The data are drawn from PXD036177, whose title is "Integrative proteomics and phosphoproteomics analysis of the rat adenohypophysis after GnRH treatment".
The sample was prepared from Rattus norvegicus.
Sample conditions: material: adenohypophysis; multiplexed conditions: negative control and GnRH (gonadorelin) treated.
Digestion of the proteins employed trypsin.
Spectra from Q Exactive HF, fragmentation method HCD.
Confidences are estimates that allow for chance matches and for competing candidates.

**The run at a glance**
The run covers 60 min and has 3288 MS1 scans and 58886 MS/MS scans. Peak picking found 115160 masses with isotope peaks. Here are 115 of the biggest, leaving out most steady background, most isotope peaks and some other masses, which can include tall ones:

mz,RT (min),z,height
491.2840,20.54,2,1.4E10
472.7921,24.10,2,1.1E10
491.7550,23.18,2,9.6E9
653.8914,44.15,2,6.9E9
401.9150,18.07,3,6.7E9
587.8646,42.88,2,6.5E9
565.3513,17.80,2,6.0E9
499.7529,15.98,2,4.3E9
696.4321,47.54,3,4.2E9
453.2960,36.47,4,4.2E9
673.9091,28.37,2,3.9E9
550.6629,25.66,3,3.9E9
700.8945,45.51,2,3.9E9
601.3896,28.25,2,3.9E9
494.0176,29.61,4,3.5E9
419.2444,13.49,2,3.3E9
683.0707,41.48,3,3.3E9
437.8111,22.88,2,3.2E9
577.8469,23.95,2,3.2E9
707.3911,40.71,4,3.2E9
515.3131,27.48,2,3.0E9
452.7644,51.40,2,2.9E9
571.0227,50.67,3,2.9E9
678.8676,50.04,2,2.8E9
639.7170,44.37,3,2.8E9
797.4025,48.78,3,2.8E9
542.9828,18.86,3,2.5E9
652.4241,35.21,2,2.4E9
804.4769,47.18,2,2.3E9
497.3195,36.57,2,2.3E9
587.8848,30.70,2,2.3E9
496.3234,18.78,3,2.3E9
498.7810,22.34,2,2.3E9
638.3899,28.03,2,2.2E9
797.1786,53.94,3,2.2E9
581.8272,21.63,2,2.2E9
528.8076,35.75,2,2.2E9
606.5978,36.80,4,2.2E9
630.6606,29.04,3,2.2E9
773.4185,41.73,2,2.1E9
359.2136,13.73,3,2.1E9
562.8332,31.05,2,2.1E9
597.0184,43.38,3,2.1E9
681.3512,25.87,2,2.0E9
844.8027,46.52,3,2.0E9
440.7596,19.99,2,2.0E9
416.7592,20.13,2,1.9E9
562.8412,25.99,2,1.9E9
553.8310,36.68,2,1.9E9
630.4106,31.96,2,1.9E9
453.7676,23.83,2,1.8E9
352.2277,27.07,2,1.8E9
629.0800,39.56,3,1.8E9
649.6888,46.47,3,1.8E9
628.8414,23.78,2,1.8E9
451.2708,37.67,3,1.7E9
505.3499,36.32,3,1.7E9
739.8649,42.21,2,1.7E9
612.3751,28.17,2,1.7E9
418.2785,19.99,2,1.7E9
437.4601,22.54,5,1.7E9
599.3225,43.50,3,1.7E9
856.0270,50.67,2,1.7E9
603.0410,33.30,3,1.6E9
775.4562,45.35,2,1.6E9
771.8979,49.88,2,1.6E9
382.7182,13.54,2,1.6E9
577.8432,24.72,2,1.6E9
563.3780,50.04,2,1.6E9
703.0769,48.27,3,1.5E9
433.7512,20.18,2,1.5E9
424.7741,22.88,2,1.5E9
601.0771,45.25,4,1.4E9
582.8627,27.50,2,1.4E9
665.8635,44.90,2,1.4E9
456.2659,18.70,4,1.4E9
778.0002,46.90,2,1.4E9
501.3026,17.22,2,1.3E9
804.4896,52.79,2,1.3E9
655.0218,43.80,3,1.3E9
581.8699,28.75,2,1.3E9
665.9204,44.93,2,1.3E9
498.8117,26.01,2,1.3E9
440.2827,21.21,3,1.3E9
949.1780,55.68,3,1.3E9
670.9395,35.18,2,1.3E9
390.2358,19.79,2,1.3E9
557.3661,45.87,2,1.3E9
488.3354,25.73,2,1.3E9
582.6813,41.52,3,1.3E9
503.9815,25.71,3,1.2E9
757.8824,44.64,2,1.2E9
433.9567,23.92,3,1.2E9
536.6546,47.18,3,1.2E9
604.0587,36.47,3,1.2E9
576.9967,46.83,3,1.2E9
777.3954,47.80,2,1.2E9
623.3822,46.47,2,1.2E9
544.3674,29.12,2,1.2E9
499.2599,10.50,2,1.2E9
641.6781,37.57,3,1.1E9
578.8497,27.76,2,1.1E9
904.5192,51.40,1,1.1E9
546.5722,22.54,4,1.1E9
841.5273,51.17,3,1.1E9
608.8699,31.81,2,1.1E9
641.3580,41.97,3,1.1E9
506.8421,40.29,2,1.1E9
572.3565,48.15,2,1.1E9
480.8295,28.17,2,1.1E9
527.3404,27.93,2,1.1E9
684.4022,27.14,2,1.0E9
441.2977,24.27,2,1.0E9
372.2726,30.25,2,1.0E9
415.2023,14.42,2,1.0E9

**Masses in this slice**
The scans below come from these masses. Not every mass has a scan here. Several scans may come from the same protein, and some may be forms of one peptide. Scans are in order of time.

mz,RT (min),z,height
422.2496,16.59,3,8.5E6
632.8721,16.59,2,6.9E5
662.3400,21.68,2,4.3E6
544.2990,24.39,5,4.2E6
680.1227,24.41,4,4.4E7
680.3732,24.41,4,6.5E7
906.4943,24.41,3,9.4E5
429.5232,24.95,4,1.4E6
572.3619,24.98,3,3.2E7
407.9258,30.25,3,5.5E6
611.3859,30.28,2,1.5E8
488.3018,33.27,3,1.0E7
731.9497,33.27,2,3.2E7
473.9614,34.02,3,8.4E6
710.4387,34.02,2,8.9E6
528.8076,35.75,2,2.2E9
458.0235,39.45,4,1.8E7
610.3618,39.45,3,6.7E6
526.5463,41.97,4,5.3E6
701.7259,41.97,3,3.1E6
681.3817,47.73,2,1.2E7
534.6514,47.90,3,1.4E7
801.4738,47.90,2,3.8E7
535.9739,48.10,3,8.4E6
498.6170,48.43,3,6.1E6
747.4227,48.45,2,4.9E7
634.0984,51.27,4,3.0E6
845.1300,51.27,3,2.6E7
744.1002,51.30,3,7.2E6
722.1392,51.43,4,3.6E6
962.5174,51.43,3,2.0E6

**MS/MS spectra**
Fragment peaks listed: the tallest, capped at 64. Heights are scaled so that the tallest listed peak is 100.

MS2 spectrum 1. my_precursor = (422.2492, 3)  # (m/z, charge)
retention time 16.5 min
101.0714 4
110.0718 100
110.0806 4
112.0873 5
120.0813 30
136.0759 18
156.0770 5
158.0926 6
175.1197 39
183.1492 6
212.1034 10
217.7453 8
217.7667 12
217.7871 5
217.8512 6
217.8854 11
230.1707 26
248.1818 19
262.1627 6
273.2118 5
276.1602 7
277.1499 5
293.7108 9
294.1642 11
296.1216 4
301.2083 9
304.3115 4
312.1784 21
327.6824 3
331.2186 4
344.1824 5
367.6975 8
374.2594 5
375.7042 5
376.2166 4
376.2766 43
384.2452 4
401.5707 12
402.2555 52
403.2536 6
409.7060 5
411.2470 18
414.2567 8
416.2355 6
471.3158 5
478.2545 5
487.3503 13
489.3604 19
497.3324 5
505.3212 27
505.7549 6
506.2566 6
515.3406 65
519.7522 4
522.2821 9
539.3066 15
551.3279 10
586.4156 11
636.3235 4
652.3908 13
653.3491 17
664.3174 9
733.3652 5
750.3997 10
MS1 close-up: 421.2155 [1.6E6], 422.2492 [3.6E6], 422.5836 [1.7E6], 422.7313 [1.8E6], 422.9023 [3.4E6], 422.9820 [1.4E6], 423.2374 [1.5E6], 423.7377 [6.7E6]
Peak labels: y1+ +R (175.1197), y2+ +H (312.1784), y3+ +V (411.2470), y4+ +Q (539.3066), y5+ +N (653.3491), y6+ +P (750.3997), y6++ (375.7042), b1+ +(+229.16)-A (301.2083), b2+ +T (402.2555), b3+ +L (515.3406), y1-NH3+ (158.0926), y4-NH3+ (522.2821), y5-NH3+ (636.3235), b2-H2O+ (384.2452), b3-H2O+ (497.3324), a1+ (273.2118), a2+ (374.2594), a3+ (487.3503), internal PN (212.1034), immonium Q (101.0714), immonium H (110.0718), immonium R-NH3 (112.0873), whole tag (230.1707)
Sequence: (+229.16)-ATLPNQVHR (secure, 99%)
Source protein: Septin-4 (Septin4, A0A096MJN4) (or a close relative)

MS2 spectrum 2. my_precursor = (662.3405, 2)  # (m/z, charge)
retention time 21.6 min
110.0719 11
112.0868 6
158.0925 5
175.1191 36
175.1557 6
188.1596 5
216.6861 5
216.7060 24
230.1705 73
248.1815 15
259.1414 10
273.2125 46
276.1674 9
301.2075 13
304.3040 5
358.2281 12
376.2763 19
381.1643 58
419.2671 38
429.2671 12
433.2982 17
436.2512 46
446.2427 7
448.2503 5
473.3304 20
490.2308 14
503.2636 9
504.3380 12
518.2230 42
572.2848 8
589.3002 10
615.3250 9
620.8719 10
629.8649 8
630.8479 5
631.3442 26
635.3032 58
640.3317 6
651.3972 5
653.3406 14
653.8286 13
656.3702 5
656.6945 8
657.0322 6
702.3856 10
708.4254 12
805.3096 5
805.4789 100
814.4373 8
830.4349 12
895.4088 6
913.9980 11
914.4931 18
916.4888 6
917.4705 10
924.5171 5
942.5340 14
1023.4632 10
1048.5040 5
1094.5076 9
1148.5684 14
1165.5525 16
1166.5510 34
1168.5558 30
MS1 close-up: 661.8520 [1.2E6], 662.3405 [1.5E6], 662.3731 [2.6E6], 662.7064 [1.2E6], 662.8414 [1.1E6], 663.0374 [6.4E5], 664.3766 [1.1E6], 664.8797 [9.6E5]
Peak labels: y1+ +R (175.1191), y2+ +T (276.1674), y7+ (895.4088), y8+ +Q (1023.4632), b1+ +(+229.16)-A (301.2075), b2+ +Q (429.2671), b3+ +C(+57.02) (589.3002), b4+ +I (702.3856), b5+ +Q (830.4349), b6+ +S (917.4705), b7+ +M (1048.5040), y1-NH3+ (158.0925), y2-NH3+ (259.1414), a1+ (273.2125), precursor-H2O++ (653.3406), precursor-NH3++ (653.8286), immonium R-NH3 (112.0868), whole tag (230.1705)
Sequence: (+229.16)-AQC(+57.02)IQSMTR (secure, 99%)
Source protein: Septin-4 (Septin4, A0A096MJN4)

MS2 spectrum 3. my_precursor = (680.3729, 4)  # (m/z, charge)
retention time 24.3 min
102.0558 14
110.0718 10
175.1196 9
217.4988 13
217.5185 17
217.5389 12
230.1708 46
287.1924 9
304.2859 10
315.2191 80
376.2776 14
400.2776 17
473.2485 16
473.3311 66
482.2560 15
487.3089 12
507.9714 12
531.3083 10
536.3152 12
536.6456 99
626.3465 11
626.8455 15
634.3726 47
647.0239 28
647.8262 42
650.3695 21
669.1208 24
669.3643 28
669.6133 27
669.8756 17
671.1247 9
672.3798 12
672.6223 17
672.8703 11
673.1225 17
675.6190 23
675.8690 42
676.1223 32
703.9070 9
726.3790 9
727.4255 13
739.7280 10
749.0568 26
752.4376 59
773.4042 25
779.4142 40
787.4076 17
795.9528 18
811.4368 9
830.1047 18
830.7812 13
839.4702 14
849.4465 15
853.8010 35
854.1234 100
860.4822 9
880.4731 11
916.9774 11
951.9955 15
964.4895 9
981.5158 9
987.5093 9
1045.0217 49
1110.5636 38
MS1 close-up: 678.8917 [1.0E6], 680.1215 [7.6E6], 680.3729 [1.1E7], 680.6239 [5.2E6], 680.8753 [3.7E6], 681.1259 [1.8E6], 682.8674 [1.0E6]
Peak labels: y1+ +K(+229.16) (376.2776), y2+ +P (473.3311), y3++ +R (315.2191), y8++ (536.3152), y10++ +PV (634.3726), y13+++ +SPR (536.6456), y16+++ +TTE (647.0239), y19+++ +SYE (773.4042), b1+ +(+229.16)-G (287.1924), b2+ +L (400.2776), b3+ +S (487.3089), b4+ +Y (650.3695), b5+ +E (779.4142), b6+ +T (880.4731), b7+ +T (981.5158), b8+ +E (1110.5636), b16++ (951.9955), b17++ +A (987.5093), b18++ +D (1045.0217), b19+++ +R (749.0568), y4-NH3+ (727.4255), y11-NH3++ (703.9070), y12-NH3++ (752.4376), y13-NH3++ (795.9528), y14-NH3++ (860.4822), precursor-H2O++++ (675.6190), precursor-NH3++++ (675.8690), immonium E (102.0558), whole tag (230.1708), precursor-NH3++++ isotope (676.1223)
Sequence: (+229.16)-GLSYETTESPRPVGQAADRPK(+229.16) at M+1 (secure, 99%)
Source protein: Reticulon-1 (Rtn1, Q64548)

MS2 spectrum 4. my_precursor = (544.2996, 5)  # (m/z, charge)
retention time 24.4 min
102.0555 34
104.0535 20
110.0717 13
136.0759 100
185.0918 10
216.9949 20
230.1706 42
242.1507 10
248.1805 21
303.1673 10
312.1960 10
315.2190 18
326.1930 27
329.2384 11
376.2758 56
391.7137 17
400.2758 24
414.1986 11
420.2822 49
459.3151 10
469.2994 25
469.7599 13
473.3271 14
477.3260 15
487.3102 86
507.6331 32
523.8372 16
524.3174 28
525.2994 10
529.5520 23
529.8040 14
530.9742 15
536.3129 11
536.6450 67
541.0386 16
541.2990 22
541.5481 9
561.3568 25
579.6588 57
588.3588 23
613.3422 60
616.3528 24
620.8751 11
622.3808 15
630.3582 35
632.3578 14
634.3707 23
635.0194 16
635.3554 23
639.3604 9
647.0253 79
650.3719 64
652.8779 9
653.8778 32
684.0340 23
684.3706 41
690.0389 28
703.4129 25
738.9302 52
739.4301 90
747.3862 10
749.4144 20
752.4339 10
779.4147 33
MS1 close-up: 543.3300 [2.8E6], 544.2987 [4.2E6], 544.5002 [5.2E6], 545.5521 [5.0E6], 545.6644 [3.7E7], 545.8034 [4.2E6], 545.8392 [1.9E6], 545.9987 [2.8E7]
Peak labels: y1+ +K(+229.16) (376.2758), y2+ +P (473.3271), y3++ +R (315.2190), y8++ (536.3129), y10++ +PV (634.3707), y12+++ +PR (507.6331), y13+++ +S (536.6450), y14+++ +E (579.6588), y15+++ +T (613.3422), y16+++ +T (647.0253), y17+++ +E (690.0389), b2+ +(+229.16)-GL (400.2758), b3+ +S (487.3102), b4+ +Y (650.3719), b5+ +E (779.4147), y11-H2O++ (703.4129), y12-NH3++ (752.4339), b3-H2O+ (469.2994), b4-H2O+ (632.3578), a3+ (459.3151), a4+ (622.3808), internal SP (185.0918), immonium E (102.0555), immonium Y (136.0759), whole tag (230.1706)
Sequence: (+229.16)-GLSYETTESPRPVGQAADRPK(+229.16) (secure, 99%)
Source protein: Reticulon-1 (Rtn1, Q64548)

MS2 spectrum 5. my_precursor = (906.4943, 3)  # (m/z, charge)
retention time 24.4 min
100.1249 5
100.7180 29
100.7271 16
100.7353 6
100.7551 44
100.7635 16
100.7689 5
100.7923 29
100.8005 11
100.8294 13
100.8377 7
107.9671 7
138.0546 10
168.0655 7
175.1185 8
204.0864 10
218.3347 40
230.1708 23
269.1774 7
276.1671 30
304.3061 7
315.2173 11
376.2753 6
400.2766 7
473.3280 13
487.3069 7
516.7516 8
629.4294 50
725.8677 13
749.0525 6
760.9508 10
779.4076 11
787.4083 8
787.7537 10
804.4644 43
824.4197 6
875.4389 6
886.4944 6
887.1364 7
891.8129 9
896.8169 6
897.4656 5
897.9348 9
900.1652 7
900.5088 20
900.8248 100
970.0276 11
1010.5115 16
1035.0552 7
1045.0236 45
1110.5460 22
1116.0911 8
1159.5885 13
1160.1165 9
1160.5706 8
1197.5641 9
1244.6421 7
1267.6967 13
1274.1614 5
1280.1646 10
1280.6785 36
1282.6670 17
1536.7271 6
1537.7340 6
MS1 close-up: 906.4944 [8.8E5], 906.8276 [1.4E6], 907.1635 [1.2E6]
Same neutral mass as scan 4, at another charge and at about the same time. Recurring here: that scan's b2+, b3+, b5+, y1+, y2+ and y3++.
Peak labels: y1+ +K(+229.16) (376.2753), y2+ +P (473.3280), y3+ +R (629.4294), y3++ (315.2173), y12++ (760.9508), y13++ +S (804.4644), y16++ +TTE (970.0276), y18++ +YE (1116.0911), y19++ +S (1159.5885), b2+ +(+229.16)-GL (400.2766), b3+ +S (487.3069), b5+ +YE (779.4076), b8+ +TTE (1110.5460), b9+ +S (1197.5641), b11++ +PR (725.8677), b18++ (1045.0236), precursor-NH3+++ (900.8248), whole tag (230.1708)
Sequence: (+229.16)-GLSYETTESPRPVGQAADRPK(+229.16) (probable, 90%)
Source protein: Reticulon-1 (Rtn1, Q64548)

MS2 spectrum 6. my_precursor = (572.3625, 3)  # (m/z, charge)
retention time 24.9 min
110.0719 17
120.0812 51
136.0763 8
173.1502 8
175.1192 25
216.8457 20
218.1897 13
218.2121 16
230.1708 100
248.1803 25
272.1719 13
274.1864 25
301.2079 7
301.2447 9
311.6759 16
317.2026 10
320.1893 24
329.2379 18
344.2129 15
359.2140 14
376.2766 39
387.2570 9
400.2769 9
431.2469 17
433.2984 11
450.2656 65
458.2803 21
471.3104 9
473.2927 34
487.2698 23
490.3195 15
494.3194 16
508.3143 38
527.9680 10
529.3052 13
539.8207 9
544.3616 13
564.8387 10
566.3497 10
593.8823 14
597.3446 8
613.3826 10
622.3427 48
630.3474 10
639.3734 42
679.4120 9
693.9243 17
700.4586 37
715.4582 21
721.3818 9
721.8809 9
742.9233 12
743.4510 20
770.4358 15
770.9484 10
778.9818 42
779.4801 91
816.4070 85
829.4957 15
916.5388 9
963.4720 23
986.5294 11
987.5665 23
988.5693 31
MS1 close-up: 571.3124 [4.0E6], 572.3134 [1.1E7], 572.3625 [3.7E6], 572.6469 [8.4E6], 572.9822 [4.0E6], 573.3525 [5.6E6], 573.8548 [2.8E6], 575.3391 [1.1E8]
Peak labels: y1+ +K(+229.16) (376.2766), y2+ +N (490.3195), y4+ +PI (700.4586), y5+ +E (829.4957), y6++ +K(+229.16) (593.8823), y8++ +AE (693.9243), b1+ +(+229.16)-V (329.2379), b2+ +A (400.2769), b5++ +EK(+229.16)E (508.3143), b7++ +PI (613.3826), y2-NH3+ (473.2927), a1+ (301.2447), whole tag (230.1708)
Sequence: (+229.16)-VAEK(+229.16)EPINK(+229.16) (secure, 99%)
Source protein: Active breakpoint cluster region-related protein (Abr, A0A0G2JTR4)

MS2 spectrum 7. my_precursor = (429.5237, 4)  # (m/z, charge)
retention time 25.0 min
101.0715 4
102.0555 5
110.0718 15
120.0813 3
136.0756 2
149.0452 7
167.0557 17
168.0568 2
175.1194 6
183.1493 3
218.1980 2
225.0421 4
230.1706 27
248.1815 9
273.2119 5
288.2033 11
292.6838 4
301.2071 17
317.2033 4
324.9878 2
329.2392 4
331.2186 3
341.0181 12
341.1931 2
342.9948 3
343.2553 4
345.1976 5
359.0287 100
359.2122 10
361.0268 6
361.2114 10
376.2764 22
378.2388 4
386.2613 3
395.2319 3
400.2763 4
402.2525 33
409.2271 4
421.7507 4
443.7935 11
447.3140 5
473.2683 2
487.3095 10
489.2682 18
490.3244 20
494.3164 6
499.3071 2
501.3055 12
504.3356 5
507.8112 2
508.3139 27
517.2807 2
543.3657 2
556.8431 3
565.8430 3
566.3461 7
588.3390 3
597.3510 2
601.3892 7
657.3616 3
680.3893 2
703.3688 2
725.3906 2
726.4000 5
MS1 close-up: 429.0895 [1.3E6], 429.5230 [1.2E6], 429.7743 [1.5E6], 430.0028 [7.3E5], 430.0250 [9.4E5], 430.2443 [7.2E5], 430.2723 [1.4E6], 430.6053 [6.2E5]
Same neutral mass as scan 6, in a different charge state and at about the same time. Recurring here: that scan's b1+, b2+, b5++, y1+ and y2+.
Peak labels: y1+ +K(+229.16) (376.2764), y2+ +N (490.3244), b1+ +(+229.16)-V (329.2392), b2+ +A (400.2763), b4++ +EK(+229.16) (443.7935), b5++ +E (508.3139), b6++ +P (556.8431), b5-H2O++ (499.3071), immonium E (102.0555), whole tag (230.1706)
Sequence: (+229.16)-VAEK(+229.16)EPINK(+229.16) (secure, 99%)
Source protein: Active breakpoint cluster region-related protein (Abr, A0A0G2JTR4)

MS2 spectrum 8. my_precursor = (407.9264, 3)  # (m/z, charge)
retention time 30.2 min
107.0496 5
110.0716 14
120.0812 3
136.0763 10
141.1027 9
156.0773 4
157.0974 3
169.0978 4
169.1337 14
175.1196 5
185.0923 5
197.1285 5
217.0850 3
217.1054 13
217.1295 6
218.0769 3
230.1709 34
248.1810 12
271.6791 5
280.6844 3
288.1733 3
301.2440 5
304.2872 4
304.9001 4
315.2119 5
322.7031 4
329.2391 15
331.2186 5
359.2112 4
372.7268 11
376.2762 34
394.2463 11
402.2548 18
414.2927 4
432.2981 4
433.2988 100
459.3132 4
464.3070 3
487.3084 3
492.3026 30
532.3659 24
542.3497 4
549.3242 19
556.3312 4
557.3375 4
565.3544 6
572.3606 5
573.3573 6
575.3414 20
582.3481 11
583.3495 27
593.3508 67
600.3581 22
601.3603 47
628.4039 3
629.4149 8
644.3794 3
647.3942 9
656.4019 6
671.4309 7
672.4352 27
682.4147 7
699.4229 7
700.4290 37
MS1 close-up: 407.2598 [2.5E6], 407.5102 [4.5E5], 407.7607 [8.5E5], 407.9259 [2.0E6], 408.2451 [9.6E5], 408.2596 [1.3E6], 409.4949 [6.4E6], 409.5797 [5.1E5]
Peak labels: y1+ +K(+229.16) (376.2762), y2+ +G (433.2988), y3+ +V (532.3659), y4+ +P (629.4149), y4++ (315.2119), b1+ +(+229.16)-V (329.2391), b2+ +Y (492.3026), b3+ +T (593.3508), b3-H2O+ (575.3414), a1+ (301.2440), a2+ (464.3070), a3+ (565.3544), internal VG (157.0974), internal PV-CO (169.1337), internal PV (197.1285), immonium Y (136.0763), whole tag (230.1709)
Sequence: (+229.16)-VYTPVGK(+229.16) (secure, 99%)
Source protein: Aminopeptidase (Npepps, F1M9V7)

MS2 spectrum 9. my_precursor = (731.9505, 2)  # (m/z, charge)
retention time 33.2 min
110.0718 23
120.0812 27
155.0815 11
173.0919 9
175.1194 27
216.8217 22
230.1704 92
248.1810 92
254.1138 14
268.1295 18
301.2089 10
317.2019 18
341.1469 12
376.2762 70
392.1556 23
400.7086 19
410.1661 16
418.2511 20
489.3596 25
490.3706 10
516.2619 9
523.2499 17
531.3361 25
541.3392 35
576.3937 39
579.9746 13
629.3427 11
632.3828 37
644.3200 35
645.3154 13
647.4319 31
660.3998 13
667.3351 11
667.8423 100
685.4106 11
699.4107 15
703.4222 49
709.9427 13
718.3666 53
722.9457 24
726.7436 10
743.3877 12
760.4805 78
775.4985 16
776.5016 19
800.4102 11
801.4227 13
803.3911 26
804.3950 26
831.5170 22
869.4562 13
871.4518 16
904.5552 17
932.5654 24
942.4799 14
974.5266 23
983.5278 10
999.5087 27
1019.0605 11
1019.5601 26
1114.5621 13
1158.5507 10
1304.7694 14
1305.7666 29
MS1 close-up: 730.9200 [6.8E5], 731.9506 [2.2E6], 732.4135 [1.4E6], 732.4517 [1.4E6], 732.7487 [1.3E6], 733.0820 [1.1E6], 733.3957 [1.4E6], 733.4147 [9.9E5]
Peak labels: y1+ +K(+229.16) (376.2762), y2+ +L (489.3596), y3+ +S (576.3937), y5+ +PS (760.4805), y6+ +A (831.5170), y7+ +T (932.5654), b1+ +(+229.16)-S (317.2019), b2+ +T (418.2511), b3+ +L (531.3361), b4+ +T (632.3828), b5+ +A (703.4222), b5-H2O+ (685.4106), precursor-H2O++ (722.9457), whole tag (230.1704)
Sequence: (+229.16)-STLTAPSSLK(+229.16) (secure, 99%)
Source protein: SEC24 homolog B, COPII coat complex component (Sec24b, A0ABK0LR69)

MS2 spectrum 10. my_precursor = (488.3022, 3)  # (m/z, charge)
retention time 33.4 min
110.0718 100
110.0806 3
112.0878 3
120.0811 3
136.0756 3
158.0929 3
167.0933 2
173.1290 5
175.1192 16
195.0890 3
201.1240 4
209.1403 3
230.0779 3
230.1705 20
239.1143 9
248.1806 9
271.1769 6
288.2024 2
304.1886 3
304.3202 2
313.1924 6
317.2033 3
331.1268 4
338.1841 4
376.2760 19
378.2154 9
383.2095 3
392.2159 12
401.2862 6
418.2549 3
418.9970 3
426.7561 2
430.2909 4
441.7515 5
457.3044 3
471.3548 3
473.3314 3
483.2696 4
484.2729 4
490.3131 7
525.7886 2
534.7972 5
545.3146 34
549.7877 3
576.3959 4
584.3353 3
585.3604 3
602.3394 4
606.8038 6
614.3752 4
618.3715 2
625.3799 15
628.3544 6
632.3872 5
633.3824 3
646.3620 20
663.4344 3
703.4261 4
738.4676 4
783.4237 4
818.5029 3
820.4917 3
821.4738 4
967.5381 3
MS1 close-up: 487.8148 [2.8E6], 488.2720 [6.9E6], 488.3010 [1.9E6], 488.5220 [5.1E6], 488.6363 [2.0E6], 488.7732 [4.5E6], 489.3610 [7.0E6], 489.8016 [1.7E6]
Same neutral mass as scan 9, at another charge and at about the same time. The peaks in common include scan 9's b1+, b2+, b4+, b5+, y1+ and y3+.
Peak labels: y1+ +K(+229.16) (376.2760), y3+ +SL (576.3959), y4+ +S (663.4344), b1+ +(+229.16)-S (317.2033), b2+ +T (418.2549), b4+ +LT (632.3872), b5+ +A (703.4261), y2-H2O+ (471.3548), b4-H2O+ (614.3752), whole tag (230.1705)
Sequence: (+229.16)-STLTAPSSLK(+229.16) (probable, 90%)
Source protein: SEC24 homolog B, COPII coat complex component (Sec24b, A0ABK0LR69)

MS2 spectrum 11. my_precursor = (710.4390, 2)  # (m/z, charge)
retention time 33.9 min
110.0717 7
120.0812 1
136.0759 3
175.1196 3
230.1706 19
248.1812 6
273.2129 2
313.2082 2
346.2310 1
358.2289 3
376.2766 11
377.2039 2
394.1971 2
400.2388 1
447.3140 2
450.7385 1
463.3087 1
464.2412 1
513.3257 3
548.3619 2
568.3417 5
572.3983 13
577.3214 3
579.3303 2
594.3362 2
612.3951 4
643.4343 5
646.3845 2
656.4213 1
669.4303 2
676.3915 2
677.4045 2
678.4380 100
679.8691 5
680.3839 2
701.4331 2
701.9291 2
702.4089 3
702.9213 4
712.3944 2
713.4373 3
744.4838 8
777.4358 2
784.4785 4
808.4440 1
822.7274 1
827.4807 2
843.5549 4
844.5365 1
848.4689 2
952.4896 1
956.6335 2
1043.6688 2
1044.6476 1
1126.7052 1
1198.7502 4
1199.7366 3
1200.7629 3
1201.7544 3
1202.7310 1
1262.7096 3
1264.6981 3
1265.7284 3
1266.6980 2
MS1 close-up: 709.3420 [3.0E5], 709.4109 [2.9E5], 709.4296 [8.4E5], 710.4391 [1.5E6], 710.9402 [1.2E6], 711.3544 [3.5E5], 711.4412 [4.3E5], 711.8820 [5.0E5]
Peak labels: y1+ +K(+229.16) (376.2766), y3+ +PV (572.3983), y4+ +A (643.4343), y5+ +T (744.4838), y6+ +V (843.5549), y7+ +L (956.6335), y8+ +S (1043.6688), b1+ +(+229.16)-M(+15.99) (377.2039), b2+ +S (464.2412), b3+ +L (577.3214), b4+ +V (676.3915), b5+ +T (777.4358), b6+ +A (848.4689), y8-H2O++ (513.3257), b2-CH4SO+ (400.2388), b4-CH4SO+ (612.3951), b5-CH4SO+ (713.4373), b6-CH4SO+ (784.4785), precursor-CH4SO++ (678.4380), precursor-H2O++ (701.4331), precursor-NH3++ (701.9291), whole tag (230.1706)
Sequence: (+229.16)-M(+15.99)SLVTAPVK(+229.16) (secure, 99%)
Source protein: Reticulon-1 (Rtn1, Q64548)

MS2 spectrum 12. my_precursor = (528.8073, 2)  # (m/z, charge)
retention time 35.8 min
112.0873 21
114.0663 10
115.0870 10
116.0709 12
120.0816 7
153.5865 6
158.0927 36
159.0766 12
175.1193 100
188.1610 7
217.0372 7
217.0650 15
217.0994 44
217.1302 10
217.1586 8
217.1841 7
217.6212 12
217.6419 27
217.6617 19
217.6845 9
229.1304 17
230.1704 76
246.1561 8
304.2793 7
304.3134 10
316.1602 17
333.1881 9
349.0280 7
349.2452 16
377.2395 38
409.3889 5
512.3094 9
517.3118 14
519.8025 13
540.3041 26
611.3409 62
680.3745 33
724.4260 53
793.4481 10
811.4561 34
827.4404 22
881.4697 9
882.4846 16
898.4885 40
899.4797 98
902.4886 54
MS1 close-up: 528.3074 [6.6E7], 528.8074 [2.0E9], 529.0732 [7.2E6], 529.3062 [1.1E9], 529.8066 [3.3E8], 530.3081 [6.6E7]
Peak labels: y1+ +R (175.1193), y2+ +A (246.1561), y3+ +S (333.1881), y5+ +AL (517.3118), y6+ +Y (680.3745), b1+ +(+229.16)-F (377.2395), b2+ +Y (540.3041), b3+ +A (611.3409), b4+ +L (724.4260), b5+ +S (811.4561), b6+ +A (882.4846), y1-NH3+ (158.0927), y2-NH3+ (229.1304), y3-NH3+ (316.1602), b5-H2O+ (793.4481), a1+ (349.2452), a2+ (512.3094), precursor-H2O++ (519.8025), internal SA (159.0766), immonium R-NH3 (112.0873), immonium F (120.0816), whole tag (230.1704)
Sequence: (+229.16)-FYALSAR (secure, 99%)
Source protein: Calreticulin (Calr, P18418)

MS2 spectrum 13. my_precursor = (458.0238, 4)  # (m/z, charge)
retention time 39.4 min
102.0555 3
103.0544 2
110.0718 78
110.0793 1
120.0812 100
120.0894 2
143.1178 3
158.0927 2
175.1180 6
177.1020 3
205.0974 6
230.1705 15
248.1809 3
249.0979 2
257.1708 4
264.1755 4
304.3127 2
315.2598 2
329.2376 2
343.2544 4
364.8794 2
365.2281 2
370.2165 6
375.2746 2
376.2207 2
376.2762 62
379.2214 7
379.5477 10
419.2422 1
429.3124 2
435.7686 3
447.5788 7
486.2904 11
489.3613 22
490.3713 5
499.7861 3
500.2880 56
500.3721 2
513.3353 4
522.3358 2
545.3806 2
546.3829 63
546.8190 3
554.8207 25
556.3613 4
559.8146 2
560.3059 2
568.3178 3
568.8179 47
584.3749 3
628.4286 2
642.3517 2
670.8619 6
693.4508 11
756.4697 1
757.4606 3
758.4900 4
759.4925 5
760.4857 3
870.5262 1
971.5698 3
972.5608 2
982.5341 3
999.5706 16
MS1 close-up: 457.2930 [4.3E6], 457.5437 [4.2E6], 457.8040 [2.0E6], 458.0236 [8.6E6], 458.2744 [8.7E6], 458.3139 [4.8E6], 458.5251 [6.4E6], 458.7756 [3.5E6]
Peak labels: y1+ +K(+229.16) (376.2762), y2+ +I (489.3613), y3+ +G (546.3829), y4+ +F (693.4508), b1+ +(+229.16)-I (343.2544), b4++ +REE (379.2214), b5+ +I (870.5262), b5++ (435.7686), b6+ +E (999.5706), b6++ (500.2880), b7++ +H (568.8179), b7+++ (379.5477), b8++ +F (642.3517), b9++ +G (670.8619), b9+++ (447.5788), b4-H2O++ (370.2165), b6-NH3+ (982.5341), b7-H2O++ (559.8146), b7-NH3++ (560.3059), a1+ (315.2598), a6+ (971.5698), internal FG-CO (177.1020), internal FG (205.0974), immonium E (102.0555), immonium H (110.0718), immonium F (120.0812), whole tag (230.1705)
Sequence: (+229.16)-IREEIEHFGIK(+229.16) (secure, 99%)
Source protein: Septin-4 (Septin4, A0A096MJN4)

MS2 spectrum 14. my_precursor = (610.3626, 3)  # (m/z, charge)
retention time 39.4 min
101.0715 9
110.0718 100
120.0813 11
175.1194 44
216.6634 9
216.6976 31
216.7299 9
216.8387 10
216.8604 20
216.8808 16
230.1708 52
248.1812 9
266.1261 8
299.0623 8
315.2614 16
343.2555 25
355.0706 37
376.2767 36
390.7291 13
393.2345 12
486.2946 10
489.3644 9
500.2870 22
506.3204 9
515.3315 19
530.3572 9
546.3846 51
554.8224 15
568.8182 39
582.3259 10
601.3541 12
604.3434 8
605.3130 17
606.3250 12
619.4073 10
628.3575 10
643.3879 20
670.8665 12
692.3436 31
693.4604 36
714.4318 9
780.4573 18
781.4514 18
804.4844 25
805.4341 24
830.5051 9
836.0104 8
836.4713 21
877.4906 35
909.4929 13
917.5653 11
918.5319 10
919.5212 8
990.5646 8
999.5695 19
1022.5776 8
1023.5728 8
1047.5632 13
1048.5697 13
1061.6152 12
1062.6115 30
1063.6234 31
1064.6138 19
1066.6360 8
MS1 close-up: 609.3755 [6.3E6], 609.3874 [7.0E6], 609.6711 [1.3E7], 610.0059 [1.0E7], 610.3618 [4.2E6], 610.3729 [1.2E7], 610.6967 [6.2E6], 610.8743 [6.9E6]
The same neutral mass as scan 13, at another charge and at about the same time. The peaks in common include that scan's b6+, b6++, b7++, b9++, y1+, y2+, y3+ and y4+.
Peak labels: y1+ +K(+229.16) (376.2767), y2+ +I (489.3644), y3+ +G (546.3846), y4+ +F (693.4604), y5+ +H (830.5051), y8++ +EIE (601.3541), b1+ +(+229.16)-I (343.2555), b6+ (999.5695), b6++ (500.2870), b7++ +H (568.8182), b9++ +FG (670.8665), a1+ (315.2614), immonium H (110.0718), immonium F (120.0813), whole tag (230.1708)
Sequence: (+229.16)-IREEIEHFGIK(+229.16) (secure, 99%)
Source protein: Septin-4 (Septin4, A0A096MJN4)

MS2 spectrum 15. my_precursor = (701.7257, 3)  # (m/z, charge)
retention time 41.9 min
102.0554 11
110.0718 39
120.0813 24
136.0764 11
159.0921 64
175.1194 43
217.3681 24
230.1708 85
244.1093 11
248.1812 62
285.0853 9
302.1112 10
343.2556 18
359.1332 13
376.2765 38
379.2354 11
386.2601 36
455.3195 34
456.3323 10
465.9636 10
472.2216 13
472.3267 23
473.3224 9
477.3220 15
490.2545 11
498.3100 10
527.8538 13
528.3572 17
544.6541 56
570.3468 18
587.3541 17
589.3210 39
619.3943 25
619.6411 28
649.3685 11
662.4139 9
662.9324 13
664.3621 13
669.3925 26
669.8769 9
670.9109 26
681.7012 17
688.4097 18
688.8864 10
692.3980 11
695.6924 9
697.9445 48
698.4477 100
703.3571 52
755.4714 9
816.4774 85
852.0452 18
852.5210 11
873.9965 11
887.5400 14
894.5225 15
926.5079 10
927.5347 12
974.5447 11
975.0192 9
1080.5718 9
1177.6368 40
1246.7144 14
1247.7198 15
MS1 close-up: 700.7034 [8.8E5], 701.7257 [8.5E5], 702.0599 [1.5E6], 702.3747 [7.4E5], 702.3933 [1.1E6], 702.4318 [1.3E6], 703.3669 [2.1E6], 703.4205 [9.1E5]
Peak labels: y1+ +R (175.1194), y4+ +ALL (472.3267), y5+ +D (587.3541), y8+ +GHL (894.5225), y10+ +GE (1080.5718), y11+ +P (1177.6368), y11++ (589.3210), y13++ +PK(+229.16) (816.4774), y14++ +D (873.9965), b4+ (472.2216), internal DPK(+229.16) (570.3468), immonium E (102.0554), immonium H (110.0718), immonium W (159.0921), whole tag (230.1708)
Sequence: LGWDPK(+229.16)PGEGHLDALLR (secure, 99%)
Source protein: Aminopeptidase (Npepps, F1M9V7)

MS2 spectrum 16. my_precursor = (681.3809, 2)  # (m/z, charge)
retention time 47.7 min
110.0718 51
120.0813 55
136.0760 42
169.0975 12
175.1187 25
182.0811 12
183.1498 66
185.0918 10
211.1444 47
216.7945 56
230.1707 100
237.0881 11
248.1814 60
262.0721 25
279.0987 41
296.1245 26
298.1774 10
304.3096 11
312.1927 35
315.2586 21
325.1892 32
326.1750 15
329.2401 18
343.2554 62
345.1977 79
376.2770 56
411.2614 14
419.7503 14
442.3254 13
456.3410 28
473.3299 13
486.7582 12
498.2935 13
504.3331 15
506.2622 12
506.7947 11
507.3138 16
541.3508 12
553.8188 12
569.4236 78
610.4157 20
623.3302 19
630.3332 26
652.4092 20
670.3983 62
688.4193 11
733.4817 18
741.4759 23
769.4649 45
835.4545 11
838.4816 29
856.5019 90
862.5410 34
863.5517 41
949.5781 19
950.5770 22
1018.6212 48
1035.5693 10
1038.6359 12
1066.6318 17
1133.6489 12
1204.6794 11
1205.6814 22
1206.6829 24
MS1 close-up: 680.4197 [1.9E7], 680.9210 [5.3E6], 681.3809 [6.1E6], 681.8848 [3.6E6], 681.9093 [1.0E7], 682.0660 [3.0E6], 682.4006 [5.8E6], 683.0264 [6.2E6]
Peak labels: y1+ +Y (182.0811), y2+ +N (296.1245), y4+ +PI (506.2622), b1+ +(+229.16)-L (343.2554), b3+ +PT (541.3508), b4+ +E (670.3983), b5+ +V (769.4649), b6+ +S (856.5019), b8+ +PI (1066.6318), y2-NH3+ (279.0987), b6-H2O+ (838.4816), a1+ (315.2586), a5+ (741.4759), a8+ (1038.6359), internal SPI (298.1774), internal PIN (325.1892), immonium Y (136.0760), whole tag (230.1707)
Sequence: (+229.16)-LPTEVSPINY (secure, 99%)
Source protein: Aminopeptidase (Npepps, F1M9V7)

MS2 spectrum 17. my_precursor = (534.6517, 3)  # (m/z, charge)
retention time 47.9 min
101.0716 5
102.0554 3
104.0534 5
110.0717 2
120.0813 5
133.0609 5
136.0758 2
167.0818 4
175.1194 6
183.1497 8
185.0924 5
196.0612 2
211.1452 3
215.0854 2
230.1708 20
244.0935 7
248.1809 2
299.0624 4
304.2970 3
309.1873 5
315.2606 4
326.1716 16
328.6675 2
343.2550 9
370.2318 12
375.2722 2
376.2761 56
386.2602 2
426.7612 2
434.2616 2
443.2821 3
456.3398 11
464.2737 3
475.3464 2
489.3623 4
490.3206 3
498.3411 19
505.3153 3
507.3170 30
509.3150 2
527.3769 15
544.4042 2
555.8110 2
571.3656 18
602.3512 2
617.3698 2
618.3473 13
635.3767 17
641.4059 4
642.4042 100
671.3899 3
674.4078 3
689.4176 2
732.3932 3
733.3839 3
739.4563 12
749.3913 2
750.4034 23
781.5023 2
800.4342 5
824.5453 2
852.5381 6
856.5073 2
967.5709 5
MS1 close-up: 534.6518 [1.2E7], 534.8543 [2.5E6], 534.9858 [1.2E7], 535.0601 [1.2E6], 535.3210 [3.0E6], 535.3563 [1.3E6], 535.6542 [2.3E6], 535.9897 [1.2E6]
Peak labels: y1+ +K(+229.16) (376.2761), y2+ +M (507.3170), y3+ +Q (635.3767), y4+ +D (750.4034), b1+ +(+229.16)-I (343.2550), b2+ +L (456.3398), b3+ +A (527.3769), b4+ +D (642.4042), b5+ +P (739.4563), b6+ +L (852.5381), b7+ +D (967.5709), y3-H2O+ (617.3698), y3-NH3+ (618.3473), y4-H2O+ (732.3932), y4-NH3+ (733.3839), a1+ (315.2606), a6+ (824.5453), internal PL-CO (183.1497), internal PL (211.1452), internal DQ (244.0935), internal DPL (326.1716), immonium Q (101.0716), immonium M (104.0534), whole tag (230.1708)
Sequence: (+229.16)-ILADPLDQMK(+229.16) (secure, 99%)
Source protein: Reticulon-1 (Rtn1, Q64548)

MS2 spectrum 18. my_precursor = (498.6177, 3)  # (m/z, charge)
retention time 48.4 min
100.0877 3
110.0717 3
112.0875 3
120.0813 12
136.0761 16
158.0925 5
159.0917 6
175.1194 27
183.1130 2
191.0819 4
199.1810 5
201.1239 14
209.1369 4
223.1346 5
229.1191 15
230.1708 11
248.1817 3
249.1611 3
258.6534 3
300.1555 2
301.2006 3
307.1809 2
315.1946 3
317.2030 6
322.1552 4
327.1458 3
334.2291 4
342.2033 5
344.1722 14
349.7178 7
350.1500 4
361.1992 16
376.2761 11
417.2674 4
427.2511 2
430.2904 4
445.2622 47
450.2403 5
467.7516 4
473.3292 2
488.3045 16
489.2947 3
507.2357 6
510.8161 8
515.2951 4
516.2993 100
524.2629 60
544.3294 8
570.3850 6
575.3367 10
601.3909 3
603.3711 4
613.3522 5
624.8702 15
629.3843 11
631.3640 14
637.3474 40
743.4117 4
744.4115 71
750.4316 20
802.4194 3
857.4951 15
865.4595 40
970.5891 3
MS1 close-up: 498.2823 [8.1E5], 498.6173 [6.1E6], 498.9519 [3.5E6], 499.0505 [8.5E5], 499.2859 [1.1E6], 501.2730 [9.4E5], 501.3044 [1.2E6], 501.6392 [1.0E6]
Peak labels: y1+ +R (175.1194), y2+ +W (361.1992), y3+ +Y (524.2629), y4+ +L (637.3474), y5+ +L (750.4316), y6+ +D (865.4595), b1+ +(+229.16)-S (317.2030), b2+ +Q (445.2622), b3+ +A (516.2993), b4+ +I (629.3843), b5+ +D (744.4115), b6+ +L (857.4951), y1-NH3+ (158.0925), y2-NH3+ (344.1722), y3-NH3+ (507.2357), b2-H2O+ (427.2511), a2+ (417.2674), a3+ (488.3045), a4+ (601.3909), internal ID-CO (201.1239), internal ID (229.1191), internal AID (300.1555), internal YW-CO (322.1552), internal IDL (342.2033), internal YW (350.1500), immonium R-NH3 (112.0875), immonium Y (136.0761), immonium W (159.0917), whole tag (230.1708)
Sequence: (+229.16)-SQAIDLLYWR (secure, 99%)
Source protein: a variant or close relative of Reticulon-1 (Rtn1, Q64548)

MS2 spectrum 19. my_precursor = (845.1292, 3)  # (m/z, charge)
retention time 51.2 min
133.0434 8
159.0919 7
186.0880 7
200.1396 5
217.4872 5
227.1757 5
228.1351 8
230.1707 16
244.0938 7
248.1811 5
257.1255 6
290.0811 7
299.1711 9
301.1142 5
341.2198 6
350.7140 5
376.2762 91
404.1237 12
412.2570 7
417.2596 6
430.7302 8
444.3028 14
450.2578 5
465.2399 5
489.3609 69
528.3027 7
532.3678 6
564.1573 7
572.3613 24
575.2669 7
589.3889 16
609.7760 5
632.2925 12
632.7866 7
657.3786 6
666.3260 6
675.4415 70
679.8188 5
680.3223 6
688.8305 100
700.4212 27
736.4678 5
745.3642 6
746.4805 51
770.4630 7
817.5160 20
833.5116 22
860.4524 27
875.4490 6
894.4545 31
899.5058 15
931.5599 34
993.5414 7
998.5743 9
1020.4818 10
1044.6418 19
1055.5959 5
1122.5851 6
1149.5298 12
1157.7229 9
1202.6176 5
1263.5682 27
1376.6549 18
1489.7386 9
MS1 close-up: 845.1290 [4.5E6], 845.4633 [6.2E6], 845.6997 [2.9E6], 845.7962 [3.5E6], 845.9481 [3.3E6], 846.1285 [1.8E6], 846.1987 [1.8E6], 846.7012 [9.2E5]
Peak labels: y1+ +K(+229.16) (376.2762), y2+ +L (489.3609), y3+ +W (675.4415), y4+ +A (746.4805), y5+ +A (817.5160), y6+ +N (931.5599), y7+ +L (1044.6418), y8+ +L (1157.7229), b2+ +(+229.16)-TI (444.3028), b3+ +Q (572.3613), b4+ +Q (700.4212), b5+ +C(+57.02) (860.4524), b6+ +C(+57.02) (1020.4818), b7+ +E (1149.5298), b8+ +N (1263.5682), b9+ +I (1376.6549), b10+ +L (1489.7386), internal NA (186.0880), internal NI-CO (200.1396), internal IL (227.1757), internal NI (228.1351), internal EN (244.0938), internal QQ (257.1255), internal C(+57.02)E (290.0811), internal LNA (299.1711), internal NIL (341.2198), internal C(+57.02)EN (404.1237), internal LLNA (412.2570), internal C(+57.02)C(+57.02)EN (564.1573), immonium C(cam) (133.0434), immonium W (159.0919), whole tag (230.1707)
Sequence: (+229.16)-TIQQC(+57.02)C(+57.02)ENILLNAAWLK(+229.16) (secure, 99%)
Source protein: Aminopeptidase (Npepps, F1M9V7)
Probable second peptide in the scan: (+229.16)-VAEQLEVGM(+15.99)VGVNEGLISSVEC(+57.02)PFGGVK(+229.16), charge 4, m/z 845.45; its peaks: y3+ (532.3678), y4+ (589.3889), b4+ (657.3786), b5+ (770.4630), y6+ (833.5116), b6+ (899.5058), y7+ (993.5414), b7+ (998.5743), b8+ (1055.5959), y8+ (1122.5851)

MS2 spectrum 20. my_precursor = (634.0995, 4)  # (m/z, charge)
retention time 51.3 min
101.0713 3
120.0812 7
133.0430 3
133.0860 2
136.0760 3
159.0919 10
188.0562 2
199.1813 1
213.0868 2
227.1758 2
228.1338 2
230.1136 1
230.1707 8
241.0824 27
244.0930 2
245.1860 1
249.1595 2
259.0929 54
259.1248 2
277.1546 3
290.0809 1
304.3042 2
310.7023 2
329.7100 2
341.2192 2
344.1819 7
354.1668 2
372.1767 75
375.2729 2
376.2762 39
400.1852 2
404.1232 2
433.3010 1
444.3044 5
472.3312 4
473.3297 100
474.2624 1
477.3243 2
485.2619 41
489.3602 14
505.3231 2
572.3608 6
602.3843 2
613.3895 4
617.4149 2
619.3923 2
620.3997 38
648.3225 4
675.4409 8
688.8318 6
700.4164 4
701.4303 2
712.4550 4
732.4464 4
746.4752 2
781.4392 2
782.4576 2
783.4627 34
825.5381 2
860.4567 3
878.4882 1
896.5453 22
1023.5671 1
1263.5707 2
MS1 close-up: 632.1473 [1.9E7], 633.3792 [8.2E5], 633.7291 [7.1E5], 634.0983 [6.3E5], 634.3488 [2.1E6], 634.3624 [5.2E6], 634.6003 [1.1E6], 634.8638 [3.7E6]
The same neutral mass as scan 19, in a different charge state and at about the same time. Recurring here: that scan's b3+, b4+, b5+, b8+, y1+, y2+, y3+ and y4+.
Peak labels: y1+ +K(+229.16) (376.2762), y2+ +L (489.3602), y2++ (245.1860), y3+ +W (675.4409), y4+ +A (746.4752), b2+ +(+229.16)-TI (444.3044), b3+ +Q (572.3608), b4+ +Q (700.4164), b5+ +C(+57.02) (860.4567), b8+ +C(+57.02)EN (1263.5707), y2-NH3+ (472.3312), y3-NH3++ (329.7100), immonium Q (101.0713), immonium C(cam) (133.0430), immonium W (159.0919), whole tag (230.1707)
Sequence: (+229.16)-TIQQC(+57.02)C(+57.02)ENILLNAAWLK(+229.16) (secure, 99%)
Source protein: Aminopeptidase (Npepps, F1M9V7)

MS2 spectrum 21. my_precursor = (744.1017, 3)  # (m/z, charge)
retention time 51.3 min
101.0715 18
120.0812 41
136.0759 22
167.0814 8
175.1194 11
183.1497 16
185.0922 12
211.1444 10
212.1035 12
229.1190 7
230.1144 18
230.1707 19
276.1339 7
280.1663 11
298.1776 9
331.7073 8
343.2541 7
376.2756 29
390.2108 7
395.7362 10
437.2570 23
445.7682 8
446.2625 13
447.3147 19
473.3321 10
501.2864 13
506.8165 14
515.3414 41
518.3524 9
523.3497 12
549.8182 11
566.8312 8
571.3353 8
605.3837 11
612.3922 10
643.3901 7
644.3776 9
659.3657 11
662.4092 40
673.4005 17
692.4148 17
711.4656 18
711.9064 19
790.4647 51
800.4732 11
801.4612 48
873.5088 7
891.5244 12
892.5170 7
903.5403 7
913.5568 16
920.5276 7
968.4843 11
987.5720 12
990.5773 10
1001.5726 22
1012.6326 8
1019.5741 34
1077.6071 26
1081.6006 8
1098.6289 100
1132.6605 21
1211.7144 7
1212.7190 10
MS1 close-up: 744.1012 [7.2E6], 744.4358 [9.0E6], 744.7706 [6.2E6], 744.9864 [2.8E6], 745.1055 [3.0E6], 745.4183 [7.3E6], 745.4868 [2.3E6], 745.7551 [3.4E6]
Peak labels: y1+ +R (175.1194), y3+ +QS (390.2108), y6+ +GLL (673.4005), y8+ +GA (801.4612), y10+ +SL (1001.5726), y10++ (501.2864), y11+ +P (1098.6289), y11++ (549.8182), y12+ +L (1211.7144), b3+ +(+229.16)-VSV (515.3414), b4+ +F (662.4092), b5+ +Q (790.4647), b6+ +T (891.5244), b7+ +Q (1019.5741), b8+ +L (1132.6605), y11-NH3+ (1081.6006), y14-H2O++ (711.9064), b6-H2O+ (873.5088), internal PS-H2O (167.0814), internal LP-CO (183.1497), internal PS (185.0922), internal LP (211.1444), internal QT-H2O (212.1035), internal QT (230.1144), internal FQ (276.1339), internal LPS-H2O (280.1663), internal LPS (298.1776), immonium Q (101.0715), immonium F (120.0812), whole tag (230.1707), y12+ isotope (1212.7190)
Sequence: (+229.16)-VSVFQTQLPSLGAGLLQSR (secure, 99%)
Source protein: SEC24 homolog B, COPII coat complex component (Sec24b, A0ABK0LR69)

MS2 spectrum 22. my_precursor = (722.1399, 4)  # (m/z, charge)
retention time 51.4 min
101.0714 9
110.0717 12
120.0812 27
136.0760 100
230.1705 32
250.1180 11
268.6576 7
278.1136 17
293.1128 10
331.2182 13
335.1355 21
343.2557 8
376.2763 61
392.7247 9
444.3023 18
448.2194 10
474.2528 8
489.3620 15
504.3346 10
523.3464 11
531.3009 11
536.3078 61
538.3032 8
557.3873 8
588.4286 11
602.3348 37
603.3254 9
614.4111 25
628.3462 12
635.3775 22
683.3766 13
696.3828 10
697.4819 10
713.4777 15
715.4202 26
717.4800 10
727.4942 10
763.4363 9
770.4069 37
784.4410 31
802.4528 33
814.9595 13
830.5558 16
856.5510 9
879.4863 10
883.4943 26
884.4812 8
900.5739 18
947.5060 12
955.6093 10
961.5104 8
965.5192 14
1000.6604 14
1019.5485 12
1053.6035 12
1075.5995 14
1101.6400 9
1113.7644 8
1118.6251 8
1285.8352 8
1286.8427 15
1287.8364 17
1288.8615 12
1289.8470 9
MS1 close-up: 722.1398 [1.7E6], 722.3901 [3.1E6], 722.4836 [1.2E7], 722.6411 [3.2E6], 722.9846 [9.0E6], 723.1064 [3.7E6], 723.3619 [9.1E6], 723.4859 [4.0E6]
Peak labels: y1+ +K(+229.16) (376.2763), y2+ +C(+57.02) (536.3078), y2++ (268.6576), y3+ +V (635.3775), y4+ +Q (763.4363), y6+ +QQ (1019.5485), y7+ +V (1118.6251), y8++ +H (628.3462), y11++ +FLI (814.9595), y12++ +E (879.4863), b1+ +(+229.16)-T (331.2182), b3+ +EA (531.3009), b4+ +A (602.3348), b5+ +L (715.4202), b6+ +S (802.4528), b7+ +Y (965.5192), b6-H2O+ (784.4410), b7-H2O+ (947.5060), internal YE (293.1128), immonium Q (101.0714), immonium H (110.0717), immonium F (120.0812), immonium Y (136.0760), whole tag (230.1705)
Sequence: (+229.16)-TEAALSYYEFLIHVQQQVC(+57.02)K(+229.16) (secure, 99%)
Source protein: SEC24 homolog B, COPII coat complex component (Sec24b, A0ABK0LR69)

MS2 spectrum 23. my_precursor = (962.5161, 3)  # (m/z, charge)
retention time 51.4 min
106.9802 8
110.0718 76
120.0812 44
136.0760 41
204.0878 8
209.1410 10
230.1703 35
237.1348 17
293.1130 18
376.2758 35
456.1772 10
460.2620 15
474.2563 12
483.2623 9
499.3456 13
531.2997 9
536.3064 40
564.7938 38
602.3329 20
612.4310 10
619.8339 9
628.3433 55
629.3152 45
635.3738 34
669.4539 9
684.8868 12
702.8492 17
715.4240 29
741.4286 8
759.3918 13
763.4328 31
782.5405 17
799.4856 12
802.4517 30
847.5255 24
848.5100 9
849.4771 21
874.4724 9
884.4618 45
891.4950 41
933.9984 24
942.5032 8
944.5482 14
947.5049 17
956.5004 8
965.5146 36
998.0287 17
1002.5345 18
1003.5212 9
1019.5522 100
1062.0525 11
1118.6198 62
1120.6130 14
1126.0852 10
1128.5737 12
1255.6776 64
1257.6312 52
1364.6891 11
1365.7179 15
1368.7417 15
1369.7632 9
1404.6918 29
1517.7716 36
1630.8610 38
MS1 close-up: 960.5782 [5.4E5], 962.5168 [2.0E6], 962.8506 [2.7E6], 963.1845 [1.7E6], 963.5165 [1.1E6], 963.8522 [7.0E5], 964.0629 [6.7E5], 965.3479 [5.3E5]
The same neutral mass as scan 22, in a different charge state and at about the same time. The peaks in common include scan 22's b7+, y1+, y2+, y3+, y4+, y6+, y7+ and y8++.
Peak labels: y1+ +K(+229.16) (376.2758), y2+ +C(+57.02) (536.3064), y3+ +V (635.3738), y4+ +Q (763.4328), y5+ +Q (891.4950), y6+ +Q (1019.5522), y7+ +V (1118.6198), y8+ +H (1255.6776), y8++ (628.3433), y9++ +I (684.8868), y10++ +L (741.4286), b2+ +(+229.16)-TE (460.2620), b3+ +A (531.2997), b4+ +A (602.3329), b5+ +L (715.4240), b6+ +S (802.4517), b7+ +Y (965.5146), b8+ +Y (1128.5737), b9+ +E (1257.6312), b10+ +F (1404.6918), b11+ +L (1517.7716), b12+ +I (1630.8610), b13++ +H (884.4618), b14++ +V (933.9984), b15++ +Q (998.0287), b16++ +Q (1062.0525), b17++ +Q (1126.0852), y5-NH3+ (874.4724), y6-NH3+ (1002.5345), y8-NH3++ (619.8339), b7-H2O+ (947.5049), precursor-H2O+++ (956.5004), internal HV-CO (209.1410), internal HV (237.1348), internal YE (293.1130), internal YYE (456.1772), immonium H (110.0718), immonium F (120.0812), immonium Y (136.0760), whole tag (230.1703)
Sequence: (+229.16)-TEAALSYYEFLIHVQQQVC(+57.02)K(+229.16) (secure, 99%)
Source protein: SEC24 homolog B, COPII coat complex component (Sec24b, A0ABK0LR69)

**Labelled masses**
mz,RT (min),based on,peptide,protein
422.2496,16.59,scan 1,(+229.16)-ATLPNQVHR,Septin4 (or a close relative)
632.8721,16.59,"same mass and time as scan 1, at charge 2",(+229.16)-ATLPNQVHR,Septin4 (or a close relative)
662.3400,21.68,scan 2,(+229.16)-AQC(+57.02)IQSMTR,Septin4
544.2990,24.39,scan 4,(+229.16)-GLSYETTESPRPVGQAADRPK(+229.16),Rtn1
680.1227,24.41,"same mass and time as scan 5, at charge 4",(+229.16)-GLSYETTESPRPVGQAADRPK(+229.16),Rtn1
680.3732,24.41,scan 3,(+229.16)-GLSYETTESPRPVGQAADRPK(+229.16) at M+1,Rtn1
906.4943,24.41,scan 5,(+229.16)-GLSYETTESPRPVGQAADRPK(+229.16),Rtn1
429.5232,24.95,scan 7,(+229.16)-VAEK(+229.16)EPINK(+229.16),Abr
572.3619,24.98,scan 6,(+229.16)-VAEK(+229.16)EPINK(+229.16),Abr
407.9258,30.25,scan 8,(+229.16)-VYTPVGK(+229.16),Npepps
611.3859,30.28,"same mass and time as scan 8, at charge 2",(+229.16)-VYTPVGK(+229.16),Npepps
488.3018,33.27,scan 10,(+229.16)-STLTAPSSLK(+229.16),Sec24b
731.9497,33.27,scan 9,(+229.16)-STLTAPSSLK(+229.16),Sec24b
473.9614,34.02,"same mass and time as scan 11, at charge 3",(+229.16)-M(+15.99)SLVTAPVK(+229.16),Rtn1
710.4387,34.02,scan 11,(+229.16)-M(+15.99)SLVTAPVK(+229.16),Rtn1
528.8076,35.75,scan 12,(+229.16)-FYALSAR,Calr
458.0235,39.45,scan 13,(+229.16)-IREEIEHFGIK(+229.16),Septin4
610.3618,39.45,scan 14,(+229.16)-IREEIEHFGIK(+229.16),Septin4
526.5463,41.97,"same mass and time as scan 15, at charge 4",LGWDPK(+229.16)PGEGHLDALLR,Npepps
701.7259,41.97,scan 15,LGWDPK(+229.16)PGEGHLDALLR,Npepps
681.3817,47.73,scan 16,(+229.16)-LPTEVSPINY,Npepps
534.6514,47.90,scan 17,(+229.16)-ILADPLDQMK(+229.16),Rtn1
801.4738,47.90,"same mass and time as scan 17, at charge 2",(+229.16)-ILADPLDQMK(+229.16),Rtn1
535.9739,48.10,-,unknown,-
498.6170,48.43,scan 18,(+229.16)-SQAIDLLYWR,a variant or close relative of Rtn1
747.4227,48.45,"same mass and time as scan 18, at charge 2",(+229.16)-SQAIDLLYWR,a variant or close relative of Rtn1
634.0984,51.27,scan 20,(+229.16)-TIQQC(+57.02)C(+57.02)ENILLNAAWLK(+229.16),Npepps
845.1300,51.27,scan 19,(+229.16)-TIQQC(+57.02)C(+57.02)ENILLNAAWLK(+229.16),Npepps
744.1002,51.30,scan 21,(+229.16)-VSVFQTQLPSLGAGLLQSR,Sec24b
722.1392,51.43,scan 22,(+229.16)-TEAALSYYEFLIHVQQQVC(+57.02)K(+229.16),Sec24b
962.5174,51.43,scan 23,(+229.16)-TEAALSYYEFLIHVQQQVC(+57.02)K(+229.16),Sec24b

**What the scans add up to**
- Scans 1, 2, 13 and 14: 3 peptides of Septin-4 (Septin4, A0A096MJN4). These scans cover residues 109-117, 287-297 and 390-398 of its 459 residues. 1 of the peptides could also come from a close relative.
- Scans 3, 4, 5, 11, 17 and 18: 4 peptides of Reticulon-1 (Rtn1, Q64548) or of its close relatives.
- Scans 8, 15, 16, 19 and 20: 4 peptides of Aminopeptidase (Npepps, F1M9V7). These scans cover residues 55-64, 269-275, 691-707 and 884-900 of its 920 residues.
- Scans 9, 10, 21, 22 and 23: 3 peptides of SEC24 homolog B, COPII coat complex component (Sec24b, A0ABK0LR69). These scans cover residues 824-842, 1079-1088 and 1265-1284 of its 1284 residues.